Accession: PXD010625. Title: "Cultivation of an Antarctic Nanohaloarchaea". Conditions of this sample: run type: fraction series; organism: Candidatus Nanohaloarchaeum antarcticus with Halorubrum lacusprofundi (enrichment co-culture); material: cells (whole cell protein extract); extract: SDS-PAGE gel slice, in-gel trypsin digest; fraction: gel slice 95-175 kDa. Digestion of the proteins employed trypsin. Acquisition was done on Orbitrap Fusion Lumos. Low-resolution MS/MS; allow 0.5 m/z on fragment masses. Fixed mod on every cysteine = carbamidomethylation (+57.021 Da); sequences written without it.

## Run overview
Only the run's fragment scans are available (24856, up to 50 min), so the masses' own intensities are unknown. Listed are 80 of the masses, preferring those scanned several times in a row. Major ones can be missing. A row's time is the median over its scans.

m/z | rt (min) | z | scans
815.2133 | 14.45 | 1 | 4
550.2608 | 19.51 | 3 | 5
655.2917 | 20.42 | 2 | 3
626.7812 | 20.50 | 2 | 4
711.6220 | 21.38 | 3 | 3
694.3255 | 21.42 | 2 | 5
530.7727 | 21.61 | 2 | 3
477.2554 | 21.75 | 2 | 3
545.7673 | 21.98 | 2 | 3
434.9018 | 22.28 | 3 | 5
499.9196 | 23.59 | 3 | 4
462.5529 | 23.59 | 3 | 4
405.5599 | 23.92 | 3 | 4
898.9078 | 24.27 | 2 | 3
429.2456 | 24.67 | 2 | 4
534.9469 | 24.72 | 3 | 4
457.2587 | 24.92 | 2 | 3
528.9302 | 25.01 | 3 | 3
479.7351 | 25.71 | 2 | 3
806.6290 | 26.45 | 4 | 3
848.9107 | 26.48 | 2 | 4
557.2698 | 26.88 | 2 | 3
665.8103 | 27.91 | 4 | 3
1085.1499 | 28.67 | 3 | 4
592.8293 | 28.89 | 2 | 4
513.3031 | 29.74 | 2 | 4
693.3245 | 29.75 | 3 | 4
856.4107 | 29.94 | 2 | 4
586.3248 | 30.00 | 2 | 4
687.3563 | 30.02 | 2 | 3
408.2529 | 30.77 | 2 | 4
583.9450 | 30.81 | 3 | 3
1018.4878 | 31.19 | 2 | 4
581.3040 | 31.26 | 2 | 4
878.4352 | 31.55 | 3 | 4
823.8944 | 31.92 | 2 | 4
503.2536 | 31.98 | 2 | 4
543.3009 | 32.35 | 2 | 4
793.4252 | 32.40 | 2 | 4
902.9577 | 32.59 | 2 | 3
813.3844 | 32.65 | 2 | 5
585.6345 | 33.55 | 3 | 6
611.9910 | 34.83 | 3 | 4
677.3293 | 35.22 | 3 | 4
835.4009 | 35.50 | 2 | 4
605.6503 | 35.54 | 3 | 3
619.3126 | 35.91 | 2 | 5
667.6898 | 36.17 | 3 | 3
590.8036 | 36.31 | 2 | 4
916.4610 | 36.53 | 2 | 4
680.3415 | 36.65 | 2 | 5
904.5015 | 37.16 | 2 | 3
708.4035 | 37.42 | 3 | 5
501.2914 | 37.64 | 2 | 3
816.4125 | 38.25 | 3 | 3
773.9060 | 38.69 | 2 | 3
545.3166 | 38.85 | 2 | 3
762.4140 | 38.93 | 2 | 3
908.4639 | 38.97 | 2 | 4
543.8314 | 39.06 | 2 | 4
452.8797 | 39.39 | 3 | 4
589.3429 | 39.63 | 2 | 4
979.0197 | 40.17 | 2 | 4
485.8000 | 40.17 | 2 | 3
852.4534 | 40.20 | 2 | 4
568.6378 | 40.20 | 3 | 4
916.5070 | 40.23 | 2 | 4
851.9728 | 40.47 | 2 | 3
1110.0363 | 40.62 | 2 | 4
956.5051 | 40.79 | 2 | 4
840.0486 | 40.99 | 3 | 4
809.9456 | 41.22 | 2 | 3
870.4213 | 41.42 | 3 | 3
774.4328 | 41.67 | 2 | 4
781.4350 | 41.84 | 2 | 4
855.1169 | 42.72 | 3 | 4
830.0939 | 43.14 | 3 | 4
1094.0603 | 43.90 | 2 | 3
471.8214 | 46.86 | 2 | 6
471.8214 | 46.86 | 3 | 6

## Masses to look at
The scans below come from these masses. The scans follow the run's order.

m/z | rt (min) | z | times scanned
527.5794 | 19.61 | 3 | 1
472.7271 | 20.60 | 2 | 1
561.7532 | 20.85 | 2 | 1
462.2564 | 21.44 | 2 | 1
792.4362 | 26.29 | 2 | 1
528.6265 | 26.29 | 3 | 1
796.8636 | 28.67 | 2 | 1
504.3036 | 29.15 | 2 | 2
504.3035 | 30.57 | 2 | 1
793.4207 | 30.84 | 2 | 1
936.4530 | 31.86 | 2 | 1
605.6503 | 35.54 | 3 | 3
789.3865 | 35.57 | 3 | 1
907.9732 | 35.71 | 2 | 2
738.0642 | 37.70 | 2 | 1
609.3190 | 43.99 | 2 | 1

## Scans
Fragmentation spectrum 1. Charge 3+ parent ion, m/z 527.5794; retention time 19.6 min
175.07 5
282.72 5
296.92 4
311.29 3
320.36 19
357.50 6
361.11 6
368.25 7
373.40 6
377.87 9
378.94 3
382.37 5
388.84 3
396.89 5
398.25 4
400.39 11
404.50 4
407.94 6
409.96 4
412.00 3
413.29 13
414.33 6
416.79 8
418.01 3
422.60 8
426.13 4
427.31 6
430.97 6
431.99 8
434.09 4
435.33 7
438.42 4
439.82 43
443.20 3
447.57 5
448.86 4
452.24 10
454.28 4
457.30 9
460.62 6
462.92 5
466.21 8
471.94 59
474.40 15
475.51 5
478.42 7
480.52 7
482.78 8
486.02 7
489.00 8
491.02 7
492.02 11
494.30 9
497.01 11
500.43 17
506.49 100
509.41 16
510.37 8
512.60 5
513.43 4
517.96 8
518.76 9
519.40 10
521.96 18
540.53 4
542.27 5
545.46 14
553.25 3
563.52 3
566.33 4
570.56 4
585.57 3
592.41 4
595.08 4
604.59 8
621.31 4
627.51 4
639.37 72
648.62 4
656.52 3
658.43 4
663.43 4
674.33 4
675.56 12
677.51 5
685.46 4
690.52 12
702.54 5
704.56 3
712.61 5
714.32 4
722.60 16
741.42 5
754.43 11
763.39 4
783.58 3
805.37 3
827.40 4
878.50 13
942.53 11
What it could be:
- HM(ox)RESGIDPETHR, secure
Ions assigned: 413.29 is y3; 639.37 is y5; 754.43 is y6; 377.87 is y6^2; 506.49 is y9^2; 722.60 is y12^2; 714.32 is b6; 827.40 is b7; 942.53 is b8; 471.94 is b8^2; 320.36 is y5^2 or b5-H2O^2; 521.96 is precursor-H2O^3

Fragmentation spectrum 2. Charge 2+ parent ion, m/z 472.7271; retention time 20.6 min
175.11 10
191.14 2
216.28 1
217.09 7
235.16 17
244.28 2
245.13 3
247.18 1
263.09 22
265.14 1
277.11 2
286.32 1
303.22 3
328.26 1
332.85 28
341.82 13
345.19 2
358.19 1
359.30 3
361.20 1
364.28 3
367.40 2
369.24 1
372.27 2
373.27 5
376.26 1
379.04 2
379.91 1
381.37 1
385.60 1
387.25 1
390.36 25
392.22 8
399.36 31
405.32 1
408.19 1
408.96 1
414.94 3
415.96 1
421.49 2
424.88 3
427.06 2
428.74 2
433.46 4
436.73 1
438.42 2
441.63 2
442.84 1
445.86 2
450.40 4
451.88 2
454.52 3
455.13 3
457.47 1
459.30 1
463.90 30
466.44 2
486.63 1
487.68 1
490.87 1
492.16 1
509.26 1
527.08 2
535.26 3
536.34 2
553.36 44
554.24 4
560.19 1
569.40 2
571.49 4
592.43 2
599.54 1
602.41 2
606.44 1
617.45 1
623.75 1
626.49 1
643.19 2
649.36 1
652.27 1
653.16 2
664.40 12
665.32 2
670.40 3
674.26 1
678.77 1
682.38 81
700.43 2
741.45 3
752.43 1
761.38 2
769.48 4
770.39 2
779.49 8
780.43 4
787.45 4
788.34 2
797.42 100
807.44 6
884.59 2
What it could be:
- FDEYSKR, secure
Ions assigned: 175.11 is y1; 303.22 is y2; 390.36 is y3; 553.36 is y4; 682.38 is y5; 341.82 is y5^2; 797.42 is y6; 399.36 is y6^2; 263.09 is b2; 392.22 is b3; 373.27 is y3-NH3; 535.26 is y4-H2O; 664.40 is y5-H2O; 332.85 is y5-H2O^2; 779.49 is y6-H2O; 245.13 is b2-H2O; 235.16 is a2; 364.28 is a3; 463.90 is precursor-H2O^2; 554.24 is y4+i

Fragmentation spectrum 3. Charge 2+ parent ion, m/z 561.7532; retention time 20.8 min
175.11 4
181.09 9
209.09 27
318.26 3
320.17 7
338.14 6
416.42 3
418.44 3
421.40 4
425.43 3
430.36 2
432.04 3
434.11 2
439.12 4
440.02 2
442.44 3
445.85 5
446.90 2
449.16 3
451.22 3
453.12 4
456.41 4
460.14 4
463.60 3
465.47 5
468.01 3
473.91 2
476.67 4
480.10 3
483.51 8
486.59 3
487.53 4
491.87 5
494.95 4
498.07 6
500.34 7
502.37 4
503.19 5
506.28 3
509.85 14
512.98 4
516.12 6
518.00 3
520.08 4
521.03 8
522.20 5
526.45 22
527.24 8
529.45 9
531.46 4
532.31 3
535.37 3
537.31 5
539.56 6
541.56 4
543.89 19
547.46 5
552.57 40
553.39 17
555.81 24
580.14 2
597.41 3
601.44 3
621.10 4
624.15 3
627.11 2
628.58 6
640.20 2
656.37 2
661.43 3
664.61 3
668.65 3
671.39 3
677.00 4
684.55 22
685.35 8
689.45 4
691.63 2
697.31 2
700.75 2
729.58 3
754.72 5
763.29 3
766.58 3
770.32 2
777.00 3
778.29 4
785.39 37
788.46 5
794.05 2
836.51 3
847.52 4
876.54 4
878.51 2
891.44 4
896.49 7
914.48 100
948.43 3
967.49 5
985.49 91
What it could be:
- HAETSYVCR, secure
Ions assigned: 175.11 is y1; 597.41 is y4; 684.55 is y5; 785.39 is y6; 914.48 is y7; 985.49 is y8; 209.09 is b2; 338.14 is b3; 526.45 is b5; 689.45 is b6; 788.46 is b7; 948.43 is b8; 967.49 is y8-H2O; 320.17 is b3-H2O; 671.39 is b6-H2O; 181.09 is a2; 552.57 is precursor-H2O^2; 685.35 is y5+i

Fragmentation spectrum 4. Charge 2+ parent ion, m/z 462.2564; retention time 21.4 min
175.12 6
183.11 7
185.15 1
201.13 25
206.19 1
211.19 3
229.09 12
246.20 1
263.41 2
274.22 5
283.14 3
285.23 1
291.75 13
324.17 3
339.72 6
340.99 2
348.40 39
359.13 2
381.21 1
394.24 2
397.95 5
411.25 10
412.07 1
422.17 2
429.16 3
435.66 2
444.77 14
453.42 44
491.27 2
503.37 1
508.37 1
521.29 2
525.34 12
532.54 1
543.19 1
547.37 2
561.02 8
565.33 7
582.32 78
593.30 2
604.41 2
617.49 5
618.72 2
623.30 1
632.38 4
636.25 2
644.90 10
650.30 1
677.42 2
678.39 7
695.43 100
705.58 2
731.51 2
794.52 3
What it could be:
- EVLGNHVR, secure
Ions assigned: 175.12 is y1; 274.22 is y2; 411.25 is y3; 525.34 is y4; 582.32 is y5; 291.75 is y5^2; 695.43 is y6; 348.40 is y6^2; 794.52 is y7; 397.95 is y7^2; 229.09 is b2; 565.33 is y5-NH3; 678.39 is y6-NH3; 211.19 is b2-H2O; 324.17 is b3-H2O; 632.38 is b6-H2O; 201.13 is a2; 453.42 is precursor-H2O^2; 412.07 is y3+i

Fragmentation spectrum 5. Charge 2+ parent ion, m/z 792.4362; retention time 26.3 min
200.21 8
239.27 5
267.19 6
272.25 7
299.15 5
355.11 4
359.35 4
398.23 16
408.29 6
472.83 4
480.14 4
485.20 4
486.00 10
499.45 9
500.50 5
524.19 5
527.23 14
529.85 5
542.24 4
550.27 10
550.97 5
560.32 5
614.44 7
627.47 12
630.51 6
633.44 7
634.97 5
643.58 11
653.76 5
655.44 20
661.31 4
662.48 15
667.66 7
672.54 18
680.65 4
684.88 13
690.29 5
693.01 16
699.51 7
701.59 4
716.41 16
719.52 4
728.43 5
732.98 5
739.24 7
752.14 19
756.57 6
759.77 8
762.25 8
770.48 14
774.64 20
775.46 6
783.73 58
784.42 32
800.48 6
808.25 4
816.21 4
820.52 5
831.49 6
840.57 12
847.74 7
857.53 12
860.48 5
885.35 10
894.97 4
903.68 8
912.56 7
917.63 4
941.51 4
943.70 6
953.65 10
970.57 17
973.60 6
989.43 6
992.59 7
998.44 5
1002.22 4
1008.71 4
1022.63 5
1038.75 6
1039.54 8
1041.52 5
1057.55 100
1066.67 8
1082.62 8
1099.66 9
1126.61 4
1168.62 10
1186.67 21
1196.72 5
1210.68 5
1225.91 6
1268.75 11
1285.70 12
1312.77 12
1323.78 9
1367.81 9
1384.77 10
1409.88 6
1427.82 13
What it could be:
- AQVGEELGKPFRPR, secure
Ions assigned: 272.25 is y2; 672.54 is y5; 800.48 is y6; 857.53 is y7; 970.57 is y8; 486.00 is y8^2; 1099.66 is y9; 550.27 is y9^2; 1285.70 is y11; 643.58 is y11^2; 1384.77 is y12; 693.01 is y12^2; 200.21 is b2; 299.15 is b3; 485.20 is b5; 614.44 is b6; 784.42 is b8; 912.56 is b9; 1312.77 is b12; 1409.88 is b13; 655.44 is y5-NH3; 840.57 is y7-NH3; 953.65 is y8-NH3; 1082.62 is y9-NH3; 1210.68 is y10-H2O; 1268.75 is y11-NH3; 1367.81 is y12-NH3; 992.59 is b10-NH3; 783.73 is precursor-H2O^2

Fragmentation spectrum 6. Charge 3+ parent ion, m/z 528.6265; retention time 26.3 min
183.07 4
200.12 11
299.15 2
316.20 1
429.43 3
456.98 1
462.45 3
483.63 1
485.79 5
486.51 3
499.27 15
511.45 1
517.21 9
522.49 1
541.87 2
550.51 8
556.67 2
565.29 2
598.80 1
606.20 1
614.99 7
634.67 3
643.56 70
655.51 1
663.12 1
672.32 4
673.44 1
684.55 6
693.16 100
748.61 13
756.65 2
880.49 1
Same neutral mass as scan 5, in a different charge state and at about the same time. The peaks in common include that scan's b2, y5, y8^2, y9^2, y11^2 and y12^2.
What it could be:
- AQVGEELGKPFRPR, secure
Ions assigned: 672.32 is y5; 485.79 is y8^2; 550.51 is y9^2; 614.99 is y10^2; 643.56 is y11^2; 693.16 is y12^2; 462.45 is y12^3; 200.12 is b2; 183.07 is b2-NH3; 499.27 is y13-H2O^3 or y13-NH3^3; 673.44 is y5+i

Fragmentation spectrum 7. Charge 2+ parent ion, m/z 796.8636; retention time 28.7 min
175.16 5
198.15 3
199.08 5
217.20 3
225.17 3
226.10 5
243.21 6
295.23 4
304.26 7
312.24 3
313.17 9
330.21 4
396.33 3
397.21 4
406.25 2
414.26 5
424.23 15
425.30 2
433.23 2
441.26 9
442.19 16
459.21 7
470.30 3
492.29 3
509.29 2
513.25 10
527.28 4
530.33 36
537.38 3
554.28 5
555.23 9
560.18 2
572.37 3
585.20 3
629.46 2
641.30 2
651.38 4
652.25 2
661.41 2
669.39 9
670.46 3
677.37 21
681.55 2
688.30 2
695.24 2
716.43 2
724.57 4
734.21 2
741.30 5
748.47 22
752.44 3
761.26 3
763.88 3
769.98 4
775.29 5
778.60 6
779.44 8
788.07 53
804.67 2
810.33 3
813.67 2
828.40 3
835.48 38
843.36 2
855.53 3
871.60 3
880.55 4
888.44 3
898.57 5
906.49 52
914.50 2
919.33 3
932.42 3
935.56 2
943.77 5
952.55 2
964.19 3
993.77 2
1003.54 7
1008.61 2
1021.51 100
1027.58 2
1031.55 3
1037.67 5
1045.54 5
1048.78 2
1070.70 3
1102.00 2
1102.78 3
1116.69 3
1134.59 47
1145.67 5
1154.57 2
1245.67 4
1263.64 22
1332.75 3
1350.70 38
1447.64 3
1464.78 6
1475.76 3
What it could be:
- QNSEIDASAFPEER, secure
Ions assigned: 175.16 is y1; 304.26 is y2; 433.23 is y3; 530.33 is y4; 677.37 is y5; 748.47 is y6; 835.48 is y7; 906.49 is y8; 1021.51 is y9; 1134.59 is y10; 1263.64 is y11; 1350.70 is y12; 1464.78 is y13; 243.21 is b2; 330.21 is b3; 459.21 is b4; 572.37 is b5; 513.25 is y4-NH3; 1003.54 is y9-H2O; 1116.69 is y10-H2O; 1245.67 is y11-H2O; 1332.75 is y12-H2O; 225.17 is b2-H2O; 226.10 is b2-NH3; 312.24 is b3-H2O; 313.17 is b3-NH3; 441.26 is b4-H2O; 442.19 is b4-NH3; 554.28 is b5-H2O; 555.23 is b5-NH3; 669.39 is b6-H2O; 741.30 is b7-NH3; 828.40 is b8-NH3; 1045.54 is b10-H2O; 788.07 is precursor-H2O^2

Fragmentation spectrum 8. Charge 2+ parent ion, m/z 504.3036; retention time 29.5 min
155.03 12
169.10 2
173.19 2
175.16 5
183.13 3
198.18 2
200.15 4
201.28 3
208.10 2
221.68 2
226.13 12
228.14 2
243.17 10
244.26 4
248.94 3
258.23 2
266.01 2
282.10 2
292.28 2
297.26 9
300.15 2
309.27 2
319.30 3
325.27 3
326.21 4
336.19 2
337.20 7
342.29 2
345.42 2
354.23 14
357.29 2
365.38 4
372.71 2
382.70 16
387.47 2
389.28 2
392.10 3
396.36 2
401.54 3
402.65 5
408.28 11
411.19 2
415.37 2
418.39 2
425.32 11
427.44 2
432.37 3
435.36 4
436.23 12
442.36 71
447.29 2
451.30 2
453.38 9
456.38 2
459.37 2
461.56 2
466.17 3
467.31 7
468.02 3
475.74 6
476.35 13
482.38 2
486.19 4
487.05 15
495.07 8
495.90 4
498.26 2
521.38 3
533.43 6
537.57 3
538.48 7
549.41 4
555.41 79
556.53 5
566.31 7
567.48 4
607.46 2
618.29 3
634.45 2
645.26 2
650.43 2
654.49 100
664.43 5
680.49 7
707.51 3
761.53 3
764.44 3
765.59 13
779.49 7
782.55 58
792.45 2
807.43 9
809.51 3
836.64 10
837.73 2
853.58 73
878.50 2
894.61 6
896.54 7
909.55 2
What it could be:
- GPAQVIPAVR, secure
Ions assigned: 175.16 is y1; 345.42 is y3; 442.36 is y4; 555.41 is y5; 654.49 is y6; 782.55 is y7; 853.58 is y8; 155.03 is b2; 226.13 is b3; 354.23 is b4; 453.38 is b5; 566.31 is b6; 765.59 is y7-NH3; 836.64 is y8-NH3; 336.19 is b4-H2O; 337.20 is b4-NH3; 435.36 is b5-H2O; 436.23 is b5-NH3; 549.41 is b6-NH3; 198.18 is a3; 326.21 is a4; 425.32 is y4-NH3 or a5; 556.53 is y5+i; 837.73 is y8-NH3+i

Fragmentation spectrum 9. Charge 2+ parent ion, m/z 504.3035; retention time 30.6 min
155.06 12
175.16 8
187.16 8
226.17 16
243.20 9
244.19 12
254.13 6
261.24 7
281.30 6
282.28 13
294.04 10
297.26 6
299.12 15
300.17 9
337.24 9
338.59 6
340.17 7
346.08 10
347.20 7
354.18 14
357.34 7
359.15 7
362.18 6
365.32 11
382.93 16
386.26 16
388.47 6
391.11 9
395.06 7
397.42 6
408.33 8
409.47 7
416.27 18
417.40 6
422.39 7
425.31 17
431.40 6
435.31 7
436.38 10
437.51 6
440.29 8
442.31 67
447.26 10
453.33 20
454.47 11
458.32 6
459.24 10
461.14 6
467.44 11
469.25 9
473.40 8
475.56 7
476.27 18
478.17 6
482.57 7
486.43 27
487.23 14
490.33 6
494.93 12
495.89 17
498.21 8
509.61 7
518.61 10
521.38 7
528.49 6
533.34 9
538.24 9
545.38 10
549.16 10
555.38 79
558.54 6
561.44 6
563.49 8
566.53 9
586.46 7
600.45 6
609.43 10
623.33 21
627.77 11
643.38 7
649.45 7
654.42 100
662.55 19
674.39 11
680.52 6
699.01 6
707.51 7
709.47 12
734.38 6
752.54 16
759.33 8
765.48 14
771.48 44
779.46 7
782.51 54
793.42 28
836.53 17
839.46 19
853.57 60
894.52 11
Same precursor as scan 8. Shared peaks include scan 8's b4, b5, y1, y4, y5, y6, y7 and y8.
What it could be:
- GPAQVIPAVR, secure
Ions assigned: 175.16 is y1; 442.31 is y4; 555.38 is y5; 654.42 is y6; 782.51 is y7; 853.57 is y8; 155.06 is b2; 226.17 is b3; 354.18 is b4; 453.33 is b5; 734.38 is b8; 765.48 is y7-NH3; 836.53 is y8-NH3; 337.24 is b4-NH3; 435.31 is b5-H2O; 425.31 is y4-NH3 or a5

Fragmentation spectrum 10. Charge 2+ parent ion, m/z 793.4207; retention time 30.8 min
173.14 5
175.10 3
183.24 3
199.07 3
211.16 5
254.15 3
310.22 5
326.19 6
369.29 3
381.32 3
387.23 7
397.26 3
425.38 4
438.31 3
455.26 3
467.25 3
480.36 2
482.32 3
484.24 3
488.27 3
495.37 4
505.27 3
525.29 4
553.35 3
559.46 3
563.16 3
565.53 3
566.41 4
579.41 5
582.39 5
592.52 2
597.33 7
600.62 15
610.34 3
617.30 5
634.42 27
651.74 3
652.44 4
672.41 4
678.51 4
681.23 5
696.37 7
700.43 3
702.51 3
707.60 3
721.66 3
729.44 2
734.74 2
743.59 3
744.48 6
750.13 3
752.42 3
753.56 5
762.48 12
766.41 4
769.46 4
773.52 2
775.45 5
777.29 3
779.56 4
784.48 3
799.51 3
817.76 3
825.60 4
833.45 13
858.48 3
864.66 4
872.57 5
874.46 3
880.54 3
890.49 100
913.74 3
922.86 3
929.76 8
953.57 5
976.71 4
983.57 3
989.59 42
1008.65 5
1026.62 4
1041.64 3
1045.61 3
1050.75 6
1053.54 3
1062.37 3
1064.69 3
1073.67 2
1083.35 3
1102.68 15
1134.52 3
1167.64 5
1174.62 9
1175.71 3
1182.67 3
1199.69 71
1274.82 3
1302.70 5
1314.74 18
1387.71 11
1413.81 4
What it could be:
- ATVDPLVGAQPYQAR, secure
Ions assigned: 175.10 is y1; 634.42 is y5; 762.48 is y6; 833.45 is y7; 890.49 is y8; 989.59 is y9; 1102.68 is y10; 1199.69 is y11; 600.62 is y11^2; 1314.74 is y12; 1413.81 is y13; 173.14 is b2; 387.23 is b4; 484.24 is b5; 597.33 is b6; 696.37 is b7; 753.56 is b8; 1182.67 is y11-NH3; 254.15 is b3-H2O; 369.29 is b4-H2O; 579.41 is b6-H2O; 678.51 is b7-H2O

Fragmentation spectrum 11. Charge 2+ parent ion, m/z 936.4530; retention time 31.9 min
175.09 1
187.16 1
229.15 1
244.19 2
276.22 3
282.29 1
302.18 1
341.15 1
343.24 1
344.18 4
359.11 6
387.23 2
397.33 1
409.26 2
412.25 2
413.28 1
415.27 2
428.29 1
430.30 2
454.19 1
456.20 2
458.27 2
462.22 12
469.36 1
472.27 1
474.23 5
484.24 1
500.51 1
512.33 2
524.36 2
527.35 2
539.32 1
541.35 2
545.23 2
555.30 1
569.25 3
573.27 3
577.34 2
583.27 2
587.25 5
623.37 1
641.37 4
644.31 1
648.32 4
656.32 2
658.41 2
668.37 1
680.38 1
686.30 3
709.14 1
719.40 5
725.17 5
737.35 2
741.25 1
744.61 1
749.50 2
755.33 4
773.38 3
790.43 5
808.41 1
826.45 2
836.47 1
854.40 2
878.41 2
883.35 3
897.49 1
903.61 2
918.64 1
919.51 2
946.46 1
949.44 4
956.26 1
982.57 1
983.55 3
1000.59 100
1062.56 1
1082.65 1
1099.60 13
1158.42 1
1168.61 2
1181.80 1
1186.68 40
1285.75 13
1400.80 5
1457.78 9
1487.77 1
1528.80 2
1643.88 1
What it could be:
- LDDAGDVSVPLAAADGETR, secure
Ions assigned: 276.22 is y2; 462.22 is y4; 577.34 is y5; 648.32 is y6; 719.40 is y7; 790.43 is y8; 1000.59 is y10; 1099.60 is y11; 1186.68 is y12; 1285.75 is y13; 1400.80 is y14; 1457.78 is y15; 344.18 is b3; 587.25 is b6; 686.30 is b7; 983.55 is y10-NH3; 569.25 is b6-H2O; 755.33 is b8-H2O

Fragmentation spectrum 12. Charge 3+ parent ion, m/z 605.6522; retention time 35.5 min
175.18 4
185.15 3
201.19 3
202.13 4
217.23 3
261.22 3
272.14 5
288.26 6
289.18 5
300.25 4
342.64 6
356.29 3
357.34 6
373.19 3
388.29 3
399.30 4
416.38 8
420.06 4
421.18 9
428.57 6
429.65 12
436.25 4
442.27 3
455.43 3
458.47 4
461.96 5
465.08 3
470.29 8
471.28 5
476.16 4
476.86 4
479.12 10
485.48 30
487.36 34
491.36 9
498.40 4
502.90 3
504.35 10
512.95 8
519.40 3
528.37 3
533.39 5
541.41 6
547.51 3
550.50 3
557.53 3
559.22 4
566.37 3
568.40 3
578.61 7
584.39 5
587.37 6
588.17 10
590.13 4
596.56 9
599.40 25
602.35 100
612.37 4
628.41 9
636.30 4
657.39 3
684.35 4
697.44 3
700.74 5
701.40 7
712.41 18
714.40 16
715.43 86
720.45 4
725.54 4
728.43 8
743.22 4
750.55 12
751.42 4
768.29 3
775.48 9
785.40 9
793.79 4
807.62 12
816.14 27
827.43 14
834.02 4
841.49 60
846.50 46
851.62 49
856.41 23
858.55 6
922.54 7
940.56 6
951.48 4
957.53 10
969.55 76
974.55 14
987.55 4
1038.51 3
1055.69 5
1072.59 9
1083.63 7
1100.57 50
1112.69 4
What it could be:
- IAERELEQMLDAQIR, secure
Ions assigned: 175.18 is y1; 288.26 is y2; 416.38 is y3; 487.36 is y4; 602.35 is y5; 715.43 is y6; 846.50 is y7; 974.55 is y8; 816.14 is y13^2; 851.62 is y14^2; 185.15 is b2; 599.40 is b5; 712.41 is b6; 841.49 is b7; 421.18 is b7^2; 969.55 is b8; 485.48 is b8^2; 1100.57 is b9; 399.30 is y3-NH3; 584.39 is y5-H2O; 697.44 is y6-H2O; 957.53 is y8-NH3

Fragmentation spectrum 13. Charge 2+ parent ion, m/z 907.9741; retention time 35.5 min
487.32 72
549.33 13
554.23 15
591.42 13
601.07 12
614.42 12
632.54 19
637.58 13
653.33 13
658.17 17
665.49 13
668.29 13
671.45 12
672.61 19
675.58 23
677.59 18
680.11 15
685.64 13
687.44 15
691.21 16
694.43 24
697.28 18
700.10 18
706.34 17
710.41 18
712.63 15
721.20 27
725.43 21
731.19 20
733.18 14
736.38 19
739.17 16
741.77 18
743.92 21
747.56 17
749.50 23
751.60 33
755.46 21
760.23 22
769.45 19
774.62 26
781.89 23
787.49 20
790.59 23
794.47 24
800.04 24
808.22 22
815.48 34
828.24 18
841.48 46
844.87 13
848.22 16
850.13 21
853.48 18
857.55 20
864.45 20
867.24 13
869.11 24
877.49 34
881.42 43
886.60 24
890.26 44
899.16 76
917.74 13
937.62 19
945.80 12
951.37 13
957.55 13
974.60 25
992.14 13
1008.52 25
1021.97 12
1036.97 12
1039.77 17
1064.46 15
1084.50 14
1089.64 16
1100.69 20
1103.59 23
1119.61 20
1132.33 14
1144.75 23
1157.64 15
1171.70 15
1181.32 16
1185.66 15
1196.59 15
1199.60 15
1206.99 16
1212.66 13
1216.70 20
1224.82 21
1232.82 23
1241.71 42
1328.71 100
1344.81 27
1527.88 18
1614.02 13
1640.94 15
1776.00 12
The same neutral mass as scan 12, at another charge and at about the same time. Shared peaks include scan 12's b7, b9, y4 and y8.
What it could be:
- IAERELEQMLDAQIR, secure
Ions assigned: 487.32 is y4; 974.60 is y8; 1103.59 is y9; 1216.70 is y10; 751.60 is y12^2; 841.48 is b7; 1100.69 is b9; 1328.71 is b11; 1527.88 is b13; 1640.94 is b14; 957.55 is y8-NH3; 1199.60 is y10-NH3; 694.43 is b6-H2O; 1196.59 is b10-NH3; 899.16 is precursor-H2O^2

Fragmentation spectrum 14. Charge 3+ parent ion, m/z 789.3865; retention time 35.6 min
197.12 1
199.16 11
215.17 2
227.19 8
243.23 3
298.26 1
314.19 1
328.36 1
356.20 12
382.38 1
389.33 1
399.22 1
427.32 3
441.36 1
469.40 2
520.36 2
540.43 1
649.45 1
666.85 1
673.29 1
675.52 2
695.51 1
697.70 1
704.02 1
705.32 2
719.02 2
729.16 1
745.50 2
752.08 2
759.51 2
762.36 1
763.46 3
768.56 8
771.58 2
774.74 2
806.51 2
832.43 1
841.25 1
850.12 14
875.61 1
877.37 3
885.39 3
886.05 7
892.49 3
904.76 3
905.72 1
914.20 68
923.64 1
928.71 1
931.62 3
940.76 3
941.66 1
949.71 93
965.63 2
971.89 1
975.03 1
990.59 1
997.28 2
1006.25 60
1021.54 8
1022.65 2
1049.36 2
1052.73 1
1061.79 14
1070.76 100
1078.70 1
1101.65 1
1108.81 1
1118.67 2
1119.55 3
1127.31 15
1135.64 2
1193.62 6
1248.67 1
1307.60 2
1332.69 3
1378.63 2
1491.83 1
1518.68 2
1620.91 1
What it could be:
- LLEIAGAYWRGDEENEMLTR, secure
Ions assigned: 520.36 is y4; 763.46 is y6; 892.49 is y7; 1021.54 is y8; 1193.62 is y10; 675.52 is y11^2; 768.56 is y12^2; 850.12 is y13^2; 885.39 is y14^2; 914.20 is y15^2; 949.71 is y16^2; 1006.25 is y17^2; 1070.76 is y18^2; 1127.31 is y19^2; 227.19 is b2; 356.20 is b3; 1119.55 is y9-NH3; 1332.69 is y11-NH3; 1061.79 is y18-H2O^2; 199.16 is a2; 1022.65 is y8+i

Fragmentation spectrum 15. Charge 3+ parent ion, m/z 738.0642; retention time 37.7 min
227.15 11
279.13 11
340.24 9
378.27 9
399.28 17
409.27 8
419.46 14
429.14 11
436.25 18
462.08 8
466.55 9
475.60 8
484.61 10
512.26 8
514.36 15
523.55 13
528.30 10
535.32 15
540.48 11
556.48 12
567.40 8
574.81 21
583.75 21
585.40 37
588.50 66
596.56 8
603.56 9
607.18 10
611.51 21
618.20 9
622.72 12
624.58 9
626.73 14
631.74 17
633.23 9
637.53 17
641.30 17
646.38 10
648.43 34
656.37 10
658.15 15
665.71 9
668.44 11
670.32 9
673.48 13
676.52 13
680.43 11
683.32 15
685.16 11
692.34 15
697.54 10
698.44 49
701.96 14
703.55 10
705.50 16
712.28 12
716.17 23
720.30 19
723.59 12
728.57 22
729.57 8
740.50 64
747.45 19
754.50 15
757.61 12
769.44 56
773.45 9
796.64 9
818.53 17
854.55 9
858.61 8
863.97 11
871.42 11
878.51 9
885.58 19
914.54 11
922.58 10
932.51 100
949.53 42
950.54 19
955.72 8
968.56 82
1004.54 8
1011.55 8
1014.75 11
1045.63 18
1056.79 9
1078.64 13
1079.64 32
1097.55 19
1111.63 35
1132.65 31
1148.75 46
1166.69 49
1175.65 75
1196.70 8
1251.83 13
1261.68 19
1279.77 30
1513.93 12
What it could be:
- LRELVEPLESIYAIADHSR isolated at M+1, secure
Ions assigned: 514.36 is y4; 585.40 is y5; 698.44 is y6; 769.44 is y7; 932.51 is y8; 1045.63 is y9; 523.55 is y9^2; 1132.65 is y10; 1261.68 is y11; 648.43 is y17^3; 611.51 is b5; 740.50 is b6; 419.46 is b7^2; 1079.64 is b9; 540.48 is b9^2; 1166.69 is b10; 1279.77 is b11; 1513.93 is b13; 757.61 is b13^2; 680.43 is y6-H2O; 914.54 is y8-H2O; 922.58 is a8; 399.28 is y3 or b3

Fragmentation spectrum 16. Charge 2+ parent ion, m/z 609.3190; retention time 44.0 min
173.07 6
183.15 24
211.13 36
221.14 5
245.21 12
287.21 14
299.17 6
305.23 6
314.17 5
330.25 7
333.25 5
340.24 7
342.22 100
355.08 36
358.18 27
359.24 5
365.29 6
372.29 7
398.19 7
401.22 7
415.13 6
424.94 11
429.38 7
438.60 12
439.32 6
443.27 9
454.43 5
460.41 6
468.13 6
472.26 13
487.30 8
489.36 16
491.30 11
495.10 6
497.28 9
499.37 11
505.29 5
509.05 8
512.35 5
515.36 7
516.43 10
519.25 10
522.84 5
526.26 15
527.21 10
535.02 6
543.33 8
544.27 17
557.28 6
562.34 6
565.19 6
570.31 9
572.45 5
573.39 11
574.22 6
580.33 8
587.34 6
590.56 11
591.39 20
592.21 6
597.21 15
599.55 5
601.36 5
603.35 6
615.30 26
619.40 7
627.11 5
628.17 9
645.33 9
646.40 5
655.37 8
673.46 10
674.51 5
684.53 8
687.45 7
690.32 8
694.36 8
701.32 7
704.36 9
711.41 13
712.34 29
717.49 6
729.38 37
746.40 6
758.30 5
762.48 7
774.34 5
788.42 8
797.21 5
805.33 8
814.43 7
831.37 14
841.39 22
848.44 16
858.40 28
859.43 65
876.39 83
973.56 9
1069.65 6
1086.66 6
What it could be:
- TANAWAGGFPLL, secure
Ions assigned: 245.21 is y2; 342.22 is y3; 489.36 is y4; 603.35 is y6; 173.07 is b2; 287.21 is b3; 358.18 is b4; 544.27 is b5; 615.30 is b6; 729.38 is b8; 876.39 is b9; 973.56 is b10; 1086.66 is b11; 472.26 is y4-NH3; 340.24 is b4-H2O; 526.26 is b5-H2O; 597.21 is b6-H2O; 655.37 is b7-NH3; 711.41 is b8-H2O; 712.34 is b8-NH3; 858.40 is b9-H2O; 859.43 is b9-NH3; 330.25 is a4; 587.34 is a6; 701.32 is a8; 848.44 is a9; 359.24 is b4+i

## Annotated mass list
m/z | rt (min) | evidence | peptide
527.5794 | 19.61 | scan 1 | HM(ox)RESGIDPETHR
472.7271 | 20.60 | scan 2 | FDEYSKR
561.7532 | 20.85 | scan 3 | HAETSYVCR
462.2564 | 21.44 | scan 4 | EVLGNHVR
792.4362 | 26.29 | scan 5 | AQVGEELGKPFRPR
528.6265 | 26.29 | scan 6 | AQVGEELGKPFRPR
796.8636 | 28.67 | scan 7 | QNSEIDASAFPEER
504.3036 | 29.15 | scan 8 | GPAQVIPAVR
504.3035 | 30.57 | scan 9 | GPAQVIPAVR
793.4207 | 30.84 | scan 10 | ATVDPLVGAQPYQAR
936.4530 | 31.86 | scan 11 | LDDAGDVSVPLAAADGETR
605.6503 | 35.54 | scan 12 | IAERELEQMLDAQIR
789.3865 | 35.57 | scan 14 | LLEIAGAYWRGDEENEMLTR
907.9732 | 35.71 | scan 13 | IAERELEQMLDAQIR
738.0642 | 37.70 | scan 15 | LRELVEPLESIYAIADHSR isolated at M+1
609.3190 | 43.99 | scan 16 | TANAWAGGFPLL